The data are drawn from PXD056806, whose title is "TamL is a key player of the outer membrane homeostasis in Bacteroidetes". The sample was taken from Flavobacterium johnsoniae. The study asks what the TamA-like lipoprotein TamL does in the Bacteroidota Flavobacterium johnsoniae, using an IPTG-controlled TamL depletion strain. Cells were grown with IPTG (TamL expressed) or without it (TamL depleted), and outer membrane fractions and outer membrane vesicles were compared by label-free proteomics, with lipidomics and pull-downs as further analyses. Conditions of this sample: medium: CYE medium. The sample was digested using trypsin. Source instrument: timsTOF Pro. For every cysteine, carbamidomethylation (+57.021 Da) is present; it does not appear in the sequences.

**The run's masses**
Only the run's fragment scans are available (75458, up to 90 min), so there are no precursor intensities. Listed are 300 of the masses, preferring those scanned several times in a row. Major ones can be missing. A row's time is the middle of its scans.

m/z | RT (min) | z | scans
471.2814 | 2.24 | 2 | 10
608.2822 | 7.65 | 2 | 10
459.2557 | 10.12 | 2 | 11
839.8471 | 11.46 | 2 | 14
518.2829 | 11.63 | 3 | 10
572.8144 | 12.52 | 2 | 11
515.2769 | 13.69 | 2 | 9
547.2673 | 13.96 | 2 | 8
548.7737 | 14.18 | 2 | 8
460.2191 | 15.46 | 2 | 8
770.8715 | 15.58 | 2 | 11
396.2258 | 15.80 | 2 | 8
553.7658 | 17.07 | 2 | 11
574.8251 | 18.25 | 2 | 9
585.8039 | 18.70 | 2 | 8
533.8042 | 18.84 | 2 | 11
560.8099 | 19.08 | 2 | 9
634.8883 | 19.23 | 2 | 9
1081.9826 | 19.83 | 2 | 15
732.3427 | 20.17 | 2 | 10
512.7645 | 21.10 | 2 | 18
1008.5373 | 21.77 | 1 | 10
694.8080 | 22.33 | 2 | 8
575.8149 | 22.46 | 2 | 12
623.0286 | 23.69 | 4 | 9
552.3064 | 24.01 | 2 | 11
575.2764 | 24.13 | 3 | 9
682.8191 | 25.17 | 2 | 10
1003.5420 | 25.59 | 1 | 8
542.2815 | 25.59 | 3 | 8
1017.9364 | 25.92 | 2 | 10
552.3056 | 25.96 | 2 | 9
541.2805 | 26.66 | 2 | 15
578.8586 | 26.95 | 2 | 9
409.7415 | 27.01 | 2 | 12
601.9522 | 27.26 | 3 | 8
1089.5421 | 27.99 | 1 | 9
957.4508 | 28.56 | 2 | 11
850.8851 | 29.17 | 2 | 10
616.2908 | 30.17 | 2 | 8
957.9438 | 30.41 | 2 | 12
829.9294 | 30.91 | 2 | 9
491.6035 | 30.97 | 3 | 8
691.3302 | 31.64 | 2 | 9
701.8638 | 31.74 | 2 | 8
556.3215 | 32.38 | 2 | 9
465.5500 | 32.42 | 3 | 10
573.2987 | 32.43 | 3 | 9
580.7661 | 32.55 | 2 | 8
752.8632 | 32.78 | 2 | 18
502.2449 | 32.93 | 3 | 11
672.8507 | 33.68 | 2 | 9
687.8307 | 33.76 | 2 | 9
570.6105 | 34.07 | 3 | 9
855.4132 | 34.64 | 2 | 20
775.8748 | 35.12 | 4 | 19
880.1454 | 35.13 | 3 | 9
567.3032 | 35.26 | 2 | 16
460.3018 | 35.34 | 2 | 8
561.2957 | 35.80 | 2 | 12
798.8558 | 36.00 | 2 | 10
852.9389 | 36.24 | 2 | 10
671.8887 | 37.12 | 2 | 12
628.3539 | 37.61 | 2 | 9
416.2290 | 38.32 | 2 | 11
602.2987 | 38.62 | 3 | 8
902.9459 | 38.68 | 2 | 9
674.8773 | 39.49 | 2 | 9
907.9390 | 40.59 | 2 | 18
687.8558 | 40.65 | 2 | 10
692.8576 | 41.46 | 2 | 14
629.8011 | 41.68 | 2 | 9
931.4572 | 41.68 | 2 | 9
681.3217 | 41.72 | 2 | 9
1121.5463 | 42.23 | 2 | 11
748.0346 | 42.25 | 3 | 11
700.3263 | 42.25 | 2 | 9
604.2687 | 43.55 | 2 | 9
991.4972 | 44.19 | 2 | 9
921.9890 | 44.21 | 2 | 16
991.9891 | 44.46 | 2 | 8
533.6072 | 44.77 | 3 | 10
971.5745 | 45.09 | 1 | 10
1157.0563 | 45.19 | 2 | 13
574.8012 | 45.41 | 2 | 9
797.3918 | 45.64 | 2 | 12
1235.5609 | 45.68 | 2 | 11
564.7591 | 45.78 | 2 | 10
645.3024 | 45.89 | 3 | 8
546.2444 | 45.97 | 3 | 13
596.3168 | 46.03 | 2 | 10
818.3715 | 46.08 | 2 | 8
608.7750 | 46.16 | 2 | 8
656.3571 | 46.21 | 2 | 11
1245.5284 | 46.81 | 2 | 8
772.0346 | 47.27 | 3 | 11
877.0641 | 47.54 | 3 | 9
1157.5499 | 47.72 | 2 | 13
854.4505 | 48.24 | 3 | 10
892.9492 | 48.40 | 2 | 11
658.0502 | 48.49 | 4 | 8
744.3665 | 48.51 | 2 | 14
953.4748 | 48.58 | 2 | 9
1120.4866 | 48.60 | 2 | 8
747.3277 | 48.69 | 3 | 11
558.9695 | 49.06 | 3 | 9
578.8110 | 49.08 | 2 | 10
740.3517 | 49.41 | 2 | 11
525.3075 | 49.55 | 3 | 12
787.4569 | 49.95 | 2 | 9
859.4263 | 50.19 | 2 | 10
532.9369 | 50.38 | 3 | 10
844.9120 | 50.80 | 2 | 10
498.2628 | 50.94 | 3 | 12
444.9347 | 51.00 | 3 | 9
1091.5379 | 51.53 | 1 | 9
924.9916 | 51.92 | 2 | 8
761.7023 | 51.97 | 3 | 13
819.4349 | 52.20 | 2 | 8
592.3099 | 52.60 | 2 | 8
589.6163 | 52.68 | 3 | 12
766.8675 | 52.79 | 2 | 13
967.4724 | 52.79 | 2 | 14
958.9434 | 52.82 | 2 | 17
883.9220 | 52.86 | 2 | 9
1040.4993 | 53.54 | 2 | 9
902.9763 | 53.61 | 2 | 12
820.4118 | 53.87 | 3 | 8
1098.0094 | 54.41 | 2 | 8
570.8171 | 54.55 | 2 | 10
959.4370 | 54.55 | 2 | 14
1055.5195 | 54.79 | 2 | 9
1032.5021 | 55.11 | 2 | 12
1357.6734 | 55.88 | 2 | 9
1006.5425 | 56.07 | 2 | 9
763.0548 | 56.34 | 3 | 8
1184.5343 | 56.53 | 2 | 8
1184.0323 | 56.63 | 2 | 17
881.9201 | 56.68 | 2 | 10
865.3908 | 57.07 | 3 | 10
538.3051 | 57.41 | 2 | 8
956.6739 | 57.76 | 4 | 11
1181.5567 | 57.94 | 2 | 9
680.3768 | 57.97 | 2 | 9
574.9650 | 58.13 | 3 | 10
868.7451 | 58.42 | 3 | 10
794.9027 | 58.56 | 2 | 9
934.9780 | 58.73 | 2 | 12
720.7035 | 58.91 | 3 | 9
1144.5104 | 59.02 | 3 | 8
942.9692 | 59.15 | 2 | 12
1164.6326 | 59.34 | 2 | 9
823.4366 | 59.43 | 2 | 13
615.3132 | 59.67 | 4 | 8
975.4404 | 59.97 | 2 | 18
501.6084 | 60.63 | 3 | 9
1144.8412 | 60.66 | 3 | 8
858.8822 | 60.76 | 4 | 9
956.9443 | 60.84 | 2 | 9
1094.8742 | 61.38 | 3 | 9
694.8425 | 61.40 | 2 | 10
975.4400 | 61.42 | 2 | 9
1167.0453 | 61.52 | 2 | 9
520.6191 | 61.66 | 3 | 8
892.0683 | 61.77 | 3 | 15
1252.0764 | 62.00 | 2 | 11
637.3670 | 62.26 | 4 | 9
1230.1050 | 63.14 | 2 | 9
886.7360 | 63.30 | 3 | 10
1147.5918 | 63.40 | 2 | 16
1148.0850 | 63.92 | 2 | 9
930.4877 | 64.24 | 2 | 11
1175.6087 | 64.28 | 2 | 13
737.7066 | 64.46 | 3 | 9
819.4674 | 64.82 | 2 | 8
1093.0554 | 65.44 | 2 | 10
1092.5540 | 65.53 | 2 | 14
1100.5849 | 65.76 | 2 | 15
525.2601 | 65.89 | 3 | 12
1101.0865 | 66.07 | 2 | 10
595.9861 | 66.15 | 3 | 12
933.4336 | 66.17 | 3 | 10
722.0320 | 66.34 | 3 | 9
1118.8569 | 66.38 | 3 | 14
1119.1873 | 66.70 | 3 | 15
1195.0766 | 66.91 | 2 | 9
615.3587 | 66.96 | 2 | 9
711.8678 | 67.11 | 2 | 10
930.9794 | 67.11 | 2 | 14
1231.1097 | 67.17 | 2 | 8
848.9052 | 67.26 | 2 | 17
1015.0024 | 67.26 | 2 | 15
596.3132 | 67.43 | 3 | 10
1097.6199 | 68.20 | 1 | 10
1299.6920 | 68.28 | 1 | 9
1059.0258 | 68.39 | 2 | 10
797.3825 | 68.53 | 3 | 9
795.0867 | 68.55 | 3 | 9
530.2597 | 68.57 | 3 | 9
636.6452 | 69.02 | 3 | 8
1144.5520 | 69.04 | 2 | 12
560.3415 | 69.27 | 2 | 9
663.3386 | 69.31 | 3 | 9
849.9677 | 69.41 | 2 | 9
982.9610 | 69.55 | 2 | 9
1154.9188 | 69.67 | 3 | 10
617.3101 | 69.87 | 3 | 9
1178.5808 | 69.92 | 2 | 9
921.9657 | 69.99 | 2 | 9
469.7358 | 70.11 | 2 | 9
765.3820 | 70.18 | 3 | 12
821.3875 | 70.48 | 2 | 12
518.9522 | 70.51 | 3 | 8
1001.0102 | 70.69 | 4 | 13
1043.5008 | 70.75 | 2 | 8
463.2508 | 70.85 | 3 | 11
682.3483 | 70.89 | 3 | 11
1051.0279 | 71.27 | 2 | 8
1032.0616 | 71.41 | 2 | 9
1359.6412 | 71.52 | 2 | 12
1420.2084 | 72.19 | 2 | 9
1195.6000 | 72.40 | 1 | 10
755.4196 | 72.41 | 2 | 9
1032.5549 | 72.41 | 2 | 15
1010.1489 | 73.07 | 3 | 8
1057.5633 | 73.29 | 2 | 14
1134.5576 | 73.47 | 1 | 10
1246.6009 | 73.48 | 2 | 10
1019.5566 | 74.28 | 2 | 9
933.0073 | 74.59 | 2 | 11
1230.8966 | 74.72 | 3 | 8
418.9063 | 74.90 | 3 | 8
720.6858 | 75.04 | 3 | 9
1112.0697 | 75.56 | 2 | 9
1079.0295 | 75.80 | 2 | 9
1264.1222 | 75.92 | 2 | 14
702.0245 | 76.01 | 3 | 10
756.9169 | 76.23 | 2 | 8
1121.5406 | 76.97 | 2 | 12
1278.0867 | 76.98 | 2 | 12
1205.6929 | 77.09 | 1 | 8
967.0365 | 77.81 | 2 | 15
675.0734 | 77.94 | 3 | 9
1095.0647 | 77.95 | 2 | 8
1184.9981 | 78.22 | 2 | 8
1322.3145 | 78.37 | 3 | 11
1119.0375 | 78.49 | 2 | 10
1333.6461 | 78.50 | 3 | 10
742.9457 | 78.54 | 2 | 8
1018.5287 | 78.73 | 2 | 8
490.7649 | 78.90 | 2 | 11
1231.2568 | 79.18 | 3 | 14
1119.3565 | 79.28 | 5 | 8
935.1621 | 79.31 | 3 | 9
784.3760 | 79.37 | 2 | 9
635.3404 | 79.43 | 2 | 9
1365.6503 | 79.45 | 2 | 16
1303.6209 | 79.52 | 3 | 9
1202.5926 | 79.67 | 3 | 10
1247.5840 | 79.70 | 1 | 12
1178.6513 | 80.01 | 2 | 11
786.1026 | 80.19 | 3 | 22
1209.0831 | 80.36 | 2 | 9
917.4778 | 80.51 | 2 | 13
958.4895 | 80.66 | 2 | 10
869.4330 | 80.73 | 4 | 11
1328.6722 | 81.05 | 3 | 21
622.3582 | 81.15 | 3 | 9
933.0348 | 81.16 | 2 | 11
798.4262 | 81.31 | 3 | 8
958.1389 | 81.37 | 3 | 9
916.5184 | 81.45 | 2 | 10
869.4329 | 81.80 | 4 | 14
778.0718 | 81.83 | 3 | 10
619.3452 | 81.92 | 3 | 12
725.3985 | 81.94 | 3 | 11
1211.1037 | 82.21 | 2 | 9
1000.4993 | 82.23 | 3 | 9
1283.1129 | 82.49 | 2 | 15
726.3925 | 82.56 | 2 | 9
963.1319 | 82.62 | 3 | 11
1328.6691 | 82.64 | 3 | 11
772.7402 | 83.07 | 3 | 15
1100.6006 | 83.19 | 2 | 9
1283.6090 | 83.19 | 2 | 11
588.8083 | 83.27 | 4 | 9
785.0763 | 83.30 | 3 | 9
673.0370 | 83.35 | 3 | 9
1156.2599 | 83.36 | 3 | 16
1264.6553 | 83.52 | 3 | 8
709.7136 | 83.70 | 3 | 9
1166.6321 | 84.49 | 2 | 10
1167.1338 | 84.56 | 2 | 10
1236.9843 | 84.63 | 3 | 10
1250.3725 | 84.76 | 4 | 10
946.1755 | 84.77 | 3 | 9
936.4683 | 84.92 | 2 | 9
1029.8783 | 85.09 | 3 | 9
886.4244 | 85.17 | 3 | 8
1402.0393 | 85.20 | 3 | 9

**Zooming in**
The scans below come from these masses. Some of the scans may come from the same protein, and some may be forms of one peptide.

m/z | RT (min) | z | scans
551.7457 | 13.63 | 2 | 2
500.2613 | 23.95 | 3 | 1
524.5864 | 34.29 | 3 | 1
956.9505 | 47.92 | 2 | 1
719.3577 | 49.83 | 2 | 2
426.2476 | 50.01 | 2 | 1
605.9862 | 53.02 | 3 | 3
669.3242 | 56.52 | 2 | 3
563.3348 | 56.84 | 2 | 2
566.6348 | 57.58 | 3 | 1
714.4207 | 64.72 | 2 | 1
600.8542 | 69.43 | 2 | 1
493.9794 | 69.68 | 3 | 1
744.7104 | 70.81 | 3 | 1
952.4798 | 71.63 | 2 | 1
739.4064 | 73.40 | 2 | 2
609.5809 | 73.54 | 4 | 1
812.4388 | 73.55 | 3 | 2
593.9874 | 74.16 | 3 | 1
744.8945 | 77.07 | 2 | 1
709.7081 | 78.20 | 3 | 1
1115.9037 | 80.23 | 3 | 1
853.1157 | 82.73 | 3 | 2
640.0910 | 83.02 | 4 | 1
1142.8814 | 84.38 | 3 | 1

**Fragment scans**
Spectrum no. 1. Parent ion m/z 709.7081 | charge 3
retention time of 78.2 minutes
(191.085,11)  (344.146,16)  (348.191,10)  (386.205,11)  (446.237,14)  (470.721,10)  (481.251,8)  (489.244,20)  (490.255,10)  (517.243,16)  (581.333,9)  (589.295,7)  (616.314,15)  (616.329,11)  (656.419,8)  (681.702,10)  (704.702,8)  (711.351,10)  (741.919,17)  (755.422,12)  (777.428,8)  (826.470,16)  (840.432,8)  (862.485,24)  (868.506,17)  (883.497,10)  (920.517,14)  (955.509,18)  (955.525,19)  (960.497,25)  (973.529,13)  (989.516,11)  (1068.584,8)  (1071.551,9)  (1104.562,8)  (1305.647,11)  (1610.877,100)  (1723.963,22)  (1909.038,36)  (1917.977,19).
Interpreted peaks:
741.92	y13++
777.43	y14++
1610.88	y15
1723.96	y16
862.49	y16++
1909.04	y18
517.24	b5
191.09	a2
386.21	int AADK
Plausible peptides: {"SMANIGAFVAADKTVIDYLK": 0.90}

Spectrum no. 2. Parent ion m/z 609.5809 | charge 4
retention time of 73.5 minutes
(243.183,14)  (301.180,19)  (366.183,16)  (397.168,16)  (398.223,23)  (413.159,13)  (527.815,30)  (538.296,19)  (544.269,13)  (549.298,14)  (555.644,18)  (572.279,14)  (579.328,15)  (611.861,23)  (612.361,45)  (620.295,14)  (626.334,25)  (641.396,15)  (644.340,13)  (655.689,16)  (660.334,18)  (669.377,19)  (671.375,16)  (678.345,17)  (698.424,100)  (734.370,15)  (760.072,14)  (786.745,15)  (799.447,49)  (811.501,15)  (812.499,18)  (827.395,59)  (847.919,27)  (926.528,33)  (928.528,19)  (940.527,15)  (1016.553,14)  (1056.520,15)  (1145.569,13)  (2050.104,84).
Interpreted peaks:
641.40	y7
698.42	y8
811.50	y9
926.53	y10
527.82	y11++
611.86	y13++
669.38	y14++
799.45	y16++
2050.10	y20
1016.55	y20-H2O++
Plausible peptides: {"ASNLSDIHFIDPAKDIGGGLIGPK": 0.90}

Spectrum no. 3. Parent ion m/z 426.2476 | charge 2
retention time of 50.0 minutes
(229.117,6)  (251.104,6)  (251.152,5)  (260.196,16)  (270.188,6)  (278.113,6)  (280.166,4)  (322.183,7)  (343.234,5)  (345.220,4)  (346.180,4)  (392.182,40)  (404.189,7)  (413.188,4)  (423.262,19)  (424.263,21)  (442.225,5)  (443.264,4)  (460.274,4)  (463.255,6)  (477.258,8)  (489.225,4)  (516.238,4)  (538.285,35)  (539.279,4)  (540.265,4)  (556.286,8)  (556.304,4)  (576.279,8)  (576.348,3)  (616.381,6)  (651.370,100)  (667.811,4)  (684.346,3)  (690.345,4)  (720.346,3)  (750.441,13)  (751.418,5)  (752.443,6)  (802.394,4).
Interpreted peaks:
260.20	y2
423.26	y3
538.29	y4
651.37	y5
750.44	y6
229.12	int ID
392.18	int IDY
Plausible peptides: {"TVIDYLK": 0.99}

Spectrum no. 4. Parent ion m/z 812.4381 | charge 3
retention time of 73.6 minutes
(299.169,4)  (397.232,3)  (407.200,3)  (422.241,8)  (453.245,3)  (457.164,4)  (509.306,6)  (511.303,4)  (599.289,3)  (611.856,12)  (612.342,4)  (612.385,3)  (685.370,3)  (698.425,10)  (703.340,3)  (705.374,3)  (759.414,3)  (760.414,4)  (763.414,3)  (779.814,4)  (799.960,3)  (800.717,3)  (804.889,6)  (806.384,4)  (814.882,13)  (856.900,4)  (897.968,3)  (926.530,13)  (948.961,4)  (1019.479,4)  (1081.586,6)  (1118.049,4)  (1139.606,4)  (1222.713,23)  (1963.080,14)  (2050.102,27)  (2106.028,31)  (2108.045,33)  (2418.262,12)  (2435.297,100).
The same neutral mass as scan 2, in a different charge state and at about the same time. The peaks in common include that scan's y8, y10, y13++ and y20.
Interpreted peaks:
698.43	y8
926.53	y10
1222.71	y13
611.86	y13++
1963.08	y19
2050.10	y20
897.97	b17++
2435.30	p
511.30	int IHFI
Plausible peptides: {"ASNLSDIHFIDPAKDIGGGLIGPK": 0.90}

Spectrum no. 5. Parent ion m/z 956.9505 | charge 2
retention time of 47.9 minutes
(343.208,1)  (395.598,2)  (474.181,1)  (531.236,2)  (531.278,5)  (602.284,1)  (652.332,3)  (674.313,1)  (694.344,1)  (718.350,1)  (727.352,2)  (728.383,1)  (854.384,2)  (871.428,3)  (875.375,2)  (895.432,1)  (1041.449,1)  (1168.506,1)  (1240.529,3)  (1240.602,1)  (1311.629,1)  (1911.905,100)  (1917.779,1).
Interpreted peaks:
531.28	y5
694.34	y6
1240.60	y12
1311.63	y13
602.28	b6
Plausible peptides: {"KADTDAAAQ[Deamidated]FGAAYPMGAR": 0.75}

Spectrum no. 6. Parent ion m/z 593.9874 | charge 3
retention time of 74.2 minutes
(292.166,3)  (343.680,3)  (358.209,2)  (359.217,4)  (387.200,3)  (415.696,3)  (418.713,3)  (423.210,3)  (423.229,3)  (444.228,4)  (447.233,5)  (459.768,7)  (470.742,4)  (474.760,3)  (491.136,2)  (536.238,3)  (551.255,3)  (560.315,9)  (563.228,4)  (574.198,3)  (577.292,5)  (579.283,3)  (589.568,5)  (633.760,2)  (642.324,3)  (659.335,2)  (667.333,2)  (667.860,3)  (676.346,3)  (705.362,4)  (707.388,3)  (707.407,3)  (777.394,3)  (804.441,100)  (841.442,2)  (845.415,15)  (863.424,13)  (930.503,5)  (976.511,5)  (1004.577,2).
Interpreted peaks:
447.23	y3
560.32	y4
707.39	y5
804.44	y6
292.17	b2
577.29	b5
705.36	b6
863.42	b8
976.51	b9
845.42	b8-H2O
423.21	b8-H2O++
Plausible peptides: {"YKVGEQASLPFLNWK": 0.99}

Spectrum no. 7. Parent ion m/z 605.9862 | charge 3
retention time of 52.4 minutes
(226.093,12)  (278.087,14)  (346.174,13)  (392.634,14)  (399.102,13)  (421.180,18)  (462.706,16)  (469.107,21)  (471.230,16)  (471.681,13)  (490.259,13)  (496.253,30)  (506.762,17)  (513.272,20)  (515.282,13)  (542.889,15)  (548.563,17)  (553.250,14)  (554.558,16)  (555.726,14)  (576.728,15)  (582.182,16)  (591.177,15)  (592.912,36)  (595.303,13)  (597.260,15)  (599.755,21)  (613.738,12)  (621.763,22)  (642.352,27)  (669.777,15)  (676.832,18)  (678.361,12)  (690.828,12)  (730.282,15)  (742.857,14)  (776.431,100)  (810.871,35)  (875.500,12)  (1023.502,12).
Interpreted peaks:
776.43	y7
875.50	y8
513.27	b4
471.23	b8++
496.25	b4-NH3
462.71	b8-NH3++
1023.50	b9-NH3
Plausible peptides: {"RNEIEGNQVVGSLCIK": 0.60}

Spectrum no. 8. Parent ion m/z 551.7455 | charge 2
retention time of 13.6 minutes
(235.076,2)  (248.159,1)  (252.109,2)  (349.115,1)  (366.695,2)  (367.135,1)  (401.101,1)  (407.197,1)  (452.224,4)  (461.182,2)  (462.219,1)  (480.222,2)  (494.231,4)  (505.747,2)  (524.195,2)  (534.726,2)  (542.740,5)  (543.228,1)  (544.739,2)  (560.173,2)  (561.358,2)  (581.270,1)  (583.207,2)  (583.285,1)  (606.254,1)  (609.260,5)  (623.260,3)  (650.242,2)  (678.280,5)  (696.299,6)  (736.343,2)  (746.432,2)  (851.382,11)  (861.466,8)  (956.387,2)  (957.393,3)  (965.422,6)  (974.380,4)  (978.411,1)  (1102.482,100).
Interpreted peaks:
407.20	y3
494.23	y4
623.26	y5
736.34	y6
851.38	y7
965.42	y8
252.11	b2
367.14	b3
480.22	b4
609.26	b5
696.30	b6
956.39	b8
606.25	y5-NH3
678.28	b6-H2O
452.22	a4
581.27	a5
542.74	p-H2O++
543.23	p-NH3++
1102.48	p
Plausible peptides: {"HNDLESMEK": 0.99}

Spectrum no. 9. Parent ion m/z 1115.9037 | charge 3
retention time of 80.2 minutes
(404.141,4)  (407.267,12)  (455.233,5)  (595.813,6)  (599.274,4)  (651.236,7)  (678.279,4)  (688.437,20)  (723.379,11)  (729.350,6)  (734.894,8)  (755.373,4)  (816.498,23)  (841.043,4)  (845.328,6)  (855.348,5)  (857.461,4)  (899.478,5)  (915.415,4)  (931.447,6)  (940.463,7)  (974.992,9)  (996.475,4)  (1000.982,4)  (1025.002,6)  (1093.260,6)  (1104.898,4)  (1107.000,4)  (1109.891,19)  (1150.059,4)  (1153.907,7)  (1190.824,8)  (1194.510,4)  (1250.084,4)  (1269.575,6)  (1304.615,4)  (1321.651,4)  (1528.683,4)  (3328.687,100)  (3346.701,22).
Interpreted peaks:
407.27	y3
688.44	y6
816.50	y7
1109.89	p-H2O+++
Plausible peptides: {"IPFENPSVSLITYSDNTYSNTSVQPAIFLK": 0.60}

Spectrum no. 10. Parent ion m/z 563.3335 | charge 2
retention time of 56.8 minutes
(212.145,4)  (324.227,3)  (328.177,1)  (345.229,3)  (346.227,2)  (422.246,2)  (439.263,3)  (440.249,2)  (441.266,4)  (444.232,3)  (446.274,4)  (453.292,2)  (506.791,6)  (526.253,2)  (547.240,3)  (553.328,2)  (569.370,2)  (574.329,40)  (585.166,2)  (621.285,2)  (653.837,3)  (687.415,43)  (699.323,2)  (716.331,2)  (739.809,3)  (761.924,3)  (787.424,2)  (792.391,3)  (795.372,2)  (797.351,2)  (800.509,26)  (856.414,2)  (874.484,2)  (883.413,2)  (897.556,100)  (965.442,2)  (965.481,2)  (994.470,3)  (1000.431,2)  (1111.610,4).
Interpreted peaks:
345.23	y3
446.27	y4
574.33	y5
687.42	y6
800.51	y7
897.56	y8
506.79	y9++
439.26	b4
324.23	int PII
Plausible peptides: {"LDPIIQTGIR": 0.99}

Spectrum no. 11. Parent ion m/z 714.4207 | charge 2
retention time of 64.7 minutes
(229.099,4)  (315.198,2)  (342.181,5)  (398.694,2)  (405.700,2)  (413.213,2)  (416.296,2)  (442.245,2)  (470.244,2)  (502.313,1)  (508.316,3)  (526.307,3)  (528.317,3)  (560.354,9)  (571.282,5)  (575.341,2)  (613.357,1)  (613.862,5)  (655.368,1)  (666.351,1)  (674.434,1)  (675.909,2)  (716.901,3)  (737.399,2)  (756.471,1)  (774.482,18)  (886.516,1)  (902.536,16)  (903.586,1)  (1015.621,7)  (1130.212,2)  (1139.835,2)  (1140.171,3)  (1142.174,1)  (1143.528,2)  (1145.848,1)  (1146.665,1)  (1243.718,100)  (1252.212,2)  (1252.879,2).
Interpreted peaks:
416.30	y3
560.35	y5
774.48	y7
902.54	y8
1015.62	y9
508.32	y9++
1146.67	y10
1243.72	y11
526.31	b5
756.47	y7-H2O
613.36	y11-H2O++
737.40	b7-H2O
229.10	int PM
342.18	int LPM
470.24	int PMIQ
Plausible peptides: {"ALPMIQTIGSLKR": 0.99}

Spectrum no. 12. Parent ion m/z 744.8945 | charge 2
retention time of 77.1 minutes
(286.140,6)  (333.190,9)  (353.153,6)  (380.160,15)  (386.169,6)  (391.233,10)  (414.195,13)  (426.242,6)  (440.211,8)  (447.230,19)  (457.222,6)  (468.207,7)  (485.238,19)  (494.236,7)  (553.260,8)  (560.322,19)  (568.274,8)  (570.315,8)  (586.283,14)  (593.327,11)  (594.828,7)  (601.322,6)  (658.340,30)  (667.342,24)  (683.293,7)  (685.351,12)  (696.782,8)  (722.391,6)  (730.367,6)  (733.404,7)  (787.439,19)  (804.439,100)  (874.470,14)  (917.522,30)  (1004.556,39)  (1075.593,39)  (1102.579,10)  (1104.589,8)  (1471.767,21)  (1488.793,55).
Against scan 6, the neutral mass is about 291.17 Da lighter. Shared peaks include that scan's y3, y4 and y6. Moved by the same mass: scan 6's b6 to 414.20 (b4 here), b9 to 685.35 (b7 here).
Interpreted peaks:
333.19	y2
447.23	y3
560.32	y4
804.44	y6
917.52	y7
1004.56	y8
1075.59	y9
286.14	b3
414.20	b4
485.24	b5
685.35	b7
593.33	y10-H2O++
658.34	y11-NH3++
468.21	b5-NH3
667.34	b7-H2O
1488.79	p
386.17	int GEQA
Plausible peptides: {"VGEQASLPFLNWK": 0.99}

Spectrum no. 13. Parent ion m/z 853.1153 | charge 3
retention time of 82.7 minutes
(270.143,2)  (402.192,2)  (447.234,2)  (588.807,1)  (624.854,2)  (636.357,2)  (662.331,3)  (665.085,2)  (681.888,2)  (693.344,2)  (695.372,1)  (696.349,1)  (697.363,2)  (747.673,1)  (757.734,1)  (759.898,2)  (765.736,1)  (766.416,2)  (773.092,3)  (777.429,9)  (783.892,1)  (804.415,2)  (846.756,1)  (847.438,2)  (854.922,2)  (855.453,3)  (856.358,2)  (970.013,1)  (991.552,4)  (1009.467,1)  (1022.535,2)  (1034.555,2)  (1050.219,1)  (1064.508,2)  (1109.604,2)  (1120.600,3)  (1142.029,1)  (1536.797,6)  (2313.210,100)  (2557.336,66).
Interpreted peaks:
777.43	y7
991.55	y9
1120.60	y10
624.85	y11++
1022.54	y18++
2313.21	y21
783.89	b14++
970.01	y17-H2O++
847.44	p-NH3+++
2557.34	p
270.14	int PTA
Plausible peptides: {"MIPTASHTLEDIKETLAAFEAIR": 0.90}

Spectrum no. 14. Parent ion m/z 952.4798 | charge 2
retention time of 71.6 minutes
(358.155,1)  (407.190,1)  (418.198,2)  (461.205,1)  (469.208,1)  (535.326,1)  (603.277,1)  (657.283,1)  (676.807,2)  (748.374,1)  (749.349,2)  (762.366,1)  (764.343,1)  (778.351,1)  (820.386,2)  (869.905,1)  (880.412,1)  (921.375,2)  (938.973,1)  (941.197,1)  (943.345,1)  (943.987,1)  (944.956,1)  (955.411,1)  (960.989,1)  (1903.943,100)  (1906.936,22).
Interpreted peaks:
535.33	y4
407.19	b3
749.35	b6
748.37	y6-NH3
676.81	b11-NH3++
1903.94	p
Plausible peptides: {"KYDLNDNIYTEFLQK": 0.60}

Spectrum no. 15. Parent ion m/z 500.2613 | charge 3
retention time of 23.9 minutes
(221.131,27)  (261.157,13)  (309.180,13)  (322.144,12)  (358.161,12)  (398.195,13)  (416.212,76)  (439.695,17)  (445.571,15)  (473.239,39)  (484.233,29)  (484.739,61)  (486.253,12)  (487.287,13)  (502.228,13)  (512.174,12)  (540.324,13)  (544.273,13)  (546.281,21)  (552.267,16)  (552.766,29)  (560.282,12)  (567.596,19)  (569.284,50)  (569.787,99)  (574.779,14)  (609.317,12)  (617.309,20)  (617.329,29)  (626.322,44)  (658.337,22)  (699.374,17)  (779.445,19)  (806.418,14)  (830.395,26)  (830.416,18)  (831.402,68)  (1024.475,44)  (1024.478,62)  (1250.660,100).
Interpreted peaks:
416.21	y4
473.24	y5
830.40	y9
484.23	y10++
1024.48	y11
569.28	y12++
1250.66	y13
699.37	y14++
560.28	y12-H2O++
617.31	y13-NH3++
221.13	a2
Plausible peptides: {"TFLIGHGDGKGPGDK": 0.99}

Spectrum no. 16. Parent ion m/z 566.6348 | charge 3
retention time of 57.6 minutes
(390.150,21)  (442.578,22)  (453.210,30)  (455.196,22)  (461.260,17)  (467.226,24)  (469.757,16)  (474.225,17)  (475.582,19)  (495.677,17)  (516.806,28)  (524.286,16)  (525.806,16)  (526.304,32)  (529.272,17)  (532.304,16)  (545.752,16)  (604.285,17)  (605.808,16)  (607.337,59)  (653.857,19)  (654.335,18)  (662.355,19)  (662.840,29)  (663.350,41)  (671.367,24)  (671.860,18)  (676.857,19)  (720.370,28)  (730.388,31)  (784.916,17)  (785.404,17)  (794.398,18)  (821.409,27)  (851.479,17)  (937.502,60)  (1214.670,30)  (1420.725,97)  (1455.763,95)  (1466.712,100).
Interpreted peaks:
937.50	y9
525.81	y10++
607.34	y11++
671.37	y12++
1455.76	y13
784.92	y14++
516.81	y10-H2O++
662.36	y12-H2O++
662.84	y12-NH3++
467.23	b4-H2O
453.21	int ISDH
Plausible peptides: {"EINQYISDHIGPIAK": 0.90}

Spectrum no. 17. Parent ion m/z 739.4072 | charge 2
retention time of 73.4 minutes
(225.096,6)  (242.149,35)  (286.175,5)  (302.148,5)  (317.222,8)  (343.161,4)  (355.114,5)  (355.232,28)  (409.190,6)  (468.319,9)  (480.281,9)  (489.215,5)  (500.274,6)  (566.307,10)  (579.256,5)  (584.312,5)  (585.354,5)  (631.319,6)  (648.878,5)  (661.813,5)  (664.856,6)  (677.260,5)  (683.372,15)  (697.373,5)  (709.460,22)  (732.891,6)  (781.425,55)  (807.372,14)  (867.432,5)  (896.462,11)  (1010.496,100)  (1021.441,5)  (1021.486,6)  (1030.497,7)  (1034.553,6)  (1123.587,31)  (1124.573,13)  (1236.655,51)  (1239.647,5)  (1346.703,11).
Interpreted peaks:
317.22	y3
480.28	y4
781.43	y7
1010.50	y9
1123.59	y10
1236.66	y11
242.15	b2
355.23	b3
468.32	b4
1346.70	y12-H2O
302.15	int PGF
343.16	int IDN
Plausible peptides: {"LQIIDNPGFYIGK": 0.99}

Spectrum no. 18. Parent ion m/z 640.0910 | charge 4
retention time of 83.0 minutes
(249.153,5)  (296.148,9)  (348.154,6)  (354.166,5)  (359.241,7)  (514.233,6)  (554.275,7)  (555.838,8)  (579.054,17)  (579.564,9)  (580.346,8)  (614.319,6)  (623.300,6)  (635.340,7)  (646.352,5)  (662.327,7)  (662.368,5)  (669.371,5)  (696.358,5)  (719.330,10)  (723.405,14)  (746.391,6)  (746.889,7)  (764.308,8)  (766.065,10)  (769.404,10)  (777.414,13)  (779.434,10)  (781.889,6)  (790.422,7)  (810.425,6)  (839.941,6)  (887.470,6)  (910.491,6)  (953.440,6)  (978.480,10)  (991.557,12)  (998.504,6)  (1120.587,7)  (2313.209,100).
Same neutral mass as scan 13, at another charge and at about the same time. The peaks in common include scan 13's y7, y9, y10 and y21.
Interpreted peaks:
359.24	y3
635.34	y5
777.41	y7
991.56	y9
1120.59	y10
910.49	y16++
2313.21	y21
579.05	y21++++
348.15	int AFE
Plausible peptides: {"MIPTASHTLEDIKETLAAFEAIR": 0.90}

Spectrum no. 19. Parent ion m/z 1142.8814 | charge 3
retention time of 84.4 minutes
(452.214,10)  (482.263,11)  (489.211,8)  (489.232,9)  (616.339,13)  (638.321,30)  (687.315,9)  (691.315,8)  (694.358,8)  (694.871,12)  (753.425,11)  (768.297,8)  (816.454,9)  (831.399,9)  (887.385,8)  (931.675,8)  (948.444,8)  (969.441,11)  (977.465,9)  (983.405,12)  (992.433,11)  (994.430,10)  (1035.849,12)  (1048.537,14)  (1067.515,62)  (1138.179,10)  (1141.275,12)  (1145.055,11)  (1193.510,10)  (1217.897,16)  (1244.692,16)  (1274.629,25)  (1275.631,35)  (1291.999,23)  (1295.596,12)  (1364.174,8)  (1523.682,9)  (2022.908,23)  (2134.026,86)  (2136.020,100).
Interpreted peaks:
616.34	y5
1048.54	y9
1274.63	y11
694.36	y12++
1193.51	b11
687.32	b7-H2O
2022.91	b19-NH3
2136.02	b20-NH3
489.21	int NTCI
1275.63	y11 isotope
Plausible peptides: {"GFNIGDTNTCITPVYLEGSIPEAMVMVNDLR": 0.60}

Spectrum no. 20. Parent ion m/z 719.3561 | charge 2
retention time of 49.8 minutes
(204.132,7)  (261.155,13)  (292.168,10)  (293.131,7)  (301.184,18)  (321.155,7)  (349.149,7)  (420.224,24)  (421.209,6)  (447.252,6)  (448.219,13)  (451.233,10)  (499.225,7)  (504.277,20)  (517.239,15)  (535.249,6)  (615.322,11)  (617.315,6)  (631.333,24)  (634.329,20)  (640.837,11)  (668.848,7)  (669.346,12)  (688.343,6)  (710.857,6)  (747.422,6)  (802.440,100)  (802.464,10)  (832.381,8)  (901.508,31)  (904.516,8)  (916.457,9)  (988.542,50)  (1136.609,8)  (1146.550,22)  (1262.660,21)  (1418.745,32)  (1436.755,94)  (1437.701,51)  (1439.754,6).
Interpreted peaks:
204.13	y2
301.18	y3
916.46	y8
1146.55	y10
292.17	b2
421.21	b3
832.38	b6
1437.70	p
Plausible peptides: {"YKETYFSAFPGK": 0.90}

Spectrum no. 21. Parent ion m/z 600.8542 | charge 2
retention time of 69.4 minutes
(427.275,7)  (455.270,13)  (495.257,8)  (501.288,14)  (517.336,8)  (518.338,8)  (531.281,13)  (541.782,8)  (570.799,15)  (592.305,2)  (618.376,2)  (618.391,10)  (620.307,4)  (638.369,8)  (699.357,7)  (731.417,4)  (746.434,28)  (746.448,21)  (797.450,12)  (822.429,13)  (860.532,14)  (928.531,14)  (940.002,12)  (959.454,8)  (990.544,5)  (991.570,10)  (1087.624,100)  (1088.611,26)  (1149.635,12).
Interpreted peaks:
517.34	y5
618.38	y6
746.43	y7
1087.62	y10
455.27	b4
797.45	b7
427.28	a4
Plausible peptides: {"LPMIQTIGSLK": 0.98}

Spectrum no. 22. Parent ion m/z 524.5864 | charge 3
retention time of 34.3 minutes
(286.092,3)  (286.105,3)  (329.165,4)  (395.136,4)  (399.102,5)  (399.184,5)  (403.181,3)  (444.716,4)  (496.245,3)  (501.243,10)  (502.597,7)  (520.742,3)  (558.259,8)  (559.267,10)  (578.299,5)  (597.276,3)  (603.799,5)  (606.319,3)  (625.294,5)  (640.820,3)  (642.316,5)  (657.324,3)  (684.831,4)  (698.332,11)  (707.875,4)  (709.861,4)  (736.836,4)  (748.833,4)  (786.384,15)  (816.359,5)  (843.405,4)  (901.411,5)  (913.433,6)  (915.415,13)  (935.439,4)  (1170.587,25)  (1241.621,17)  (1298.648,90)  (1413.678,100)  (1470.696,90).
Interpreted peaks:
501.24	y3
558.26	y4
657.32	y5
901.41	y7
1170.59	y9
1241.62	y10
1298.65	y11
1413.68	y12
1470.70	y13
786.38	b8
915.42	b9
520.74	y8-NH3++
640.82	y11-H2O++
698.33	y12-H2O++
Plausible peptides: {"TGDGALRDEVGYYR": 0.99}

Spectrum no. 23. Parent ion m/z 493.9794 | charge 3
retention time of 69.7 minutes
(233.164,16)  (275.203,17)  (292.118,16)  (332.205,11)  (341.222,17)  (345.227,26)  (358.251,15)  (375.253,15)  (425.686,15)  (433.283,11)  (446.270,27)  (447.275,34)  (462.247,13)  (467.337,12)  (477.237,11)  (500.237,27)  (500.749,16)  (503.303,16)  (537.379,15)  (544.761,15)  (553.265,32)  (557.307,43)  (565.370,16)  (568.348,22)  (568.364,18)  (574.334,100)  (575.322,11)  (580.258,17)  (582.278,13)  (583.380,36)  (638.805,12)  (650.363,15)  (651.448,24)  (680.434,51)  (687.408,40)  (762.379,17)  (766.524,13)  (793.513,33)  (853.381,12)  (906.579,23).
Relative to scan 10, this peptide measures about 354.26 Da heavier. Recurring here: scan 10's y3, y4, y5 and y6. Moved by the same mass: scan 10's b4 to 793.51 (b7 here).
Interpreted peaks:
345.23	y3
446.27	y4
574.33	y5
687.41	y6
583.38	b5
680.43	b6
793.51	b7
568.36	b10++
557.31	y5-NH3
565.37	b5-H2O
332.21	b6-NH3++
Plausible peptides: {"LLKLDPIIQTGIR": 0.99}

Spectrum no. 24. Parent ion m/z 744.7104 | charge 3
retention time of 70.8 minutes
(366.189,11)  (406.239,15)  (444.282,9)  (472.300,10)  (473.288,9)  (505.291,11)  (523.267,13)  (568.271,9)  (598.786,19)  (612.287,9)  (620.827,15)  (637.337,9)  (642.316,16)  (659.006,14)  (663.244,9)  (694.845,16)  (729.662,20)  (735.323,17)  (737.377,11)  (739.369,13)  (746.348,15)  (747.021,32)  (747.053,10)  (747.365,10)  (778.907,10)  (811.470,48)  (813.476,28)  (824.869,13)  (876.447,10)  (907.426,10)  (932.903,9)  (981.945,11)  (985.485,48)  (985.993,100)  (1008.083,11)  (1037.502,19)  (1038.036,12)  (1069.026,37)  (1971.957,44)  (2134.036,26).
Interpreted peaks:
811.47	y7
406.24	y7++
505.29	y9++
876.45	y16++
985.49	y18++
568.27	b5
612.29	b11++
985.99	y18++ isotope
Plausible peptides: {"VYFASDQHFGAPTPELSLPR": 0.90}

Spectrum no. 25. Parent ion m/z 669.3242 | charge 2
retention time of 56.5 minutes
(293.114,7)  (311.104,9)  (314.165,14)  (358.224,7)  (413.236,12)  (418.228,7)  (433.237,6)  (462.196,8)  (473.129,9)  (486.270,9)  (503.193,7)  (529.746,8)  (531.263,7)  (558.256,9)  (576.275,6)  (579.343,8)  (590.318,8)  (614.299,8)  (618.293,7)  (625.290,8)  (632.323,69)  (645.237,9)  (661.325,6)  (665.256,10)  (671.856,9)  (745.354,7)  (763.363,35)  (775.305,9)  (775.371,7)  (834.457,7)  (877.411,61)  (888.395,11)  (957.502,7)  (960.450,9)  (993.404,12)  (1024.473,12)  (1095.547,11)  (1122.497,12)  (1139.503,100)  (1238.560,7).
Interpreted peaks:
632.32	y6
763.36	y7
877.41	y8
1024.47	y9
1139.50	y10
1238.56	y11
745.35	y7-H2O
558.26	b5-NH3
Plausible peptides: {"VVDFNMADAEVK": 0.99}

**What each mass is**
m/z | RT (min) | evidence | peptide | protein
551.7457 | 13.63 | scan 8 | HNDLESMEK | 8-amino-7-oxononanoate synthase (A5FH75)
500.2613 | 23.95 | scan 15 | TFLIGHGDGKGPGDK | UDP-2,3-diacylglucosamine hydrolase (A0A1M5TG52)
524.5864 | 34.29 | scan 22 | TGDGALRDEVGYYR | Acetate--CoA ligase (A5FFY2)
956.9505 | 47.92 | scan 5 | KADTDAAAQ[Deamidated]FGAAYPMGAR (uncertain) | 8-amino-7-oxononanoate synthase (A5FH75), if the peptide is right
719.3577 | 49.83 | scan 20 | YKETYFSAFPGK | Acetate--CoA ligase (A5FFY2)
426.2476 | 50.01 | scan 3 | TVIDYLK | 8-amino-7-oxononanoate synthase (A5FH75)
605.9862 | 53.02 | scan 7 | RNEIEGNQVVGSLCIK (uncertain) | Acetate--CoA ligase (A5FFY2), if the peptide is right
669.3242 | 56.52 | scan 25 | VVDFNMADAEVK | Acetate--CoA ligase (A5FFY2)
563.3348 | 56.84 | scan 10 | LDPIIQTGIR | Chromosome partitioning protein, ParB family (A0A1M7DPR8)
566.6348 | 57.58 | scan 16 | EINQYISDHIGPIAK | Acetate--CoA ligase (A5FFY2)
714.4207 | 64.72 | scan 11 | ALPMIQTIGSLKR | 8-amino-7-oxononanoate synthase (A5FH75)
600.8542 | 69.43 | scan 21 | LPMIQTIGSLK | 8-amino-7-oxononanoate synthase (A5FH75)
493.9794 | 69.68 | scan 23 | LLKLDPIIQTGIR | Chromosome partitioning protein, ParB family (A0A1M7DPR8)
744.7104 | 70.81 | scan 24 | VYFASDQHFGAPTPELSLPR | UDP-2,3-diacylglucosamine hydrolase (A0A1M5TG52)
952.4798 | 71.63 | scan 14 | KYDLNDNIYTEFLQK (uncertain) | wzc, if the peptide is right
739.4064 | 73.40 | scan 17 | LQIIDNPGFYIGK | wzc
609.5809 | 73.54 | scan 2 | ASNLSDIHFIDPAKDIGGGLIGPK | wzc
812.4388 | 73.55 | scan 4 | ASNLSDIHFIDPAKDIGGGLIGPK | wzc
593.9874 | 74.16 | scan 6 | YKVGEQASLPFLNWK | wzc
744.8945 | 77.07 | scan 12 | VGEQASLPFLNWK | wzc
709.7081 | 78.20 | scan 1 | SMANIGAFVAADKTVIDYLK | 8-amino-7-oxononanoate synthase (A5FH75)
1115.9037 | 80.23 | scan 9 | IPFENPSVSLITYSDNTYSNTSVQPAIFLK (uncertain) | wzc, if the peptide is right
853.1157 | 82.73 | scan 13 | MIPTASHTLEDIKETLAAFEAIR | 8-amino-7-oxononanoate synthase (A5FH75)
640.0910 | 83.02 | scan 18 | MIPTASHTLEDIKETLAAFEAIR | 8-amino-7-oxononanoate synthase (A5FH75)
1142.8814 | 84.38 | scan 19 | GFNIGDTNTCITPVYLEGSIPEAMVMVNDLR (uncertain) | 8-amino-7-oxononanoate synthase (A5FH75), if the peptide is right

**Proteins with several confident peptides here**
- Scans 1, 3, 8, 11, 13, 18 and 21: 6 peptides of 8-amino-7-oxononanoate synthase (Fjoh_2419, A5FH75). These scans cover residues 159-167, 252-271, 282-294 and 377-399 of its 419 residues. Scans 5 and 19 may belong here too.
- Scans 2, 4, 6, 12 and 17: 4 peptides of non-specific protein-tyrosine kinase (wzc, A5FN22). These scans cover residues 191-218 and 487-510 of its 815 residues. Scans 9 and 14 may belong here too.
- Scans 10 and 23: 2 peptides of Chromosome partitioning protein, ParB family (SAMN05444388_103186, A0A1M7DPR8). These scans cover residues 176-188 of its 302 residues.
- Scans 15 and 24: 2 peptides of UDP-2,3-diacylglucosamine hydrolase (SAMN05444388_111116, A0A1M5TG52). These scans cover residues 4-23 and 115-129 of its 247 residues.
- Scans 16, 20, 22 and 25: 4 peptides of Acetate--CoA ligase (Fjoh_2859, A5FFY2). These scans cover residues 44-55, 471-482, 485-498 and 567-581 of its 636 residues. Scan 7 may belong here too.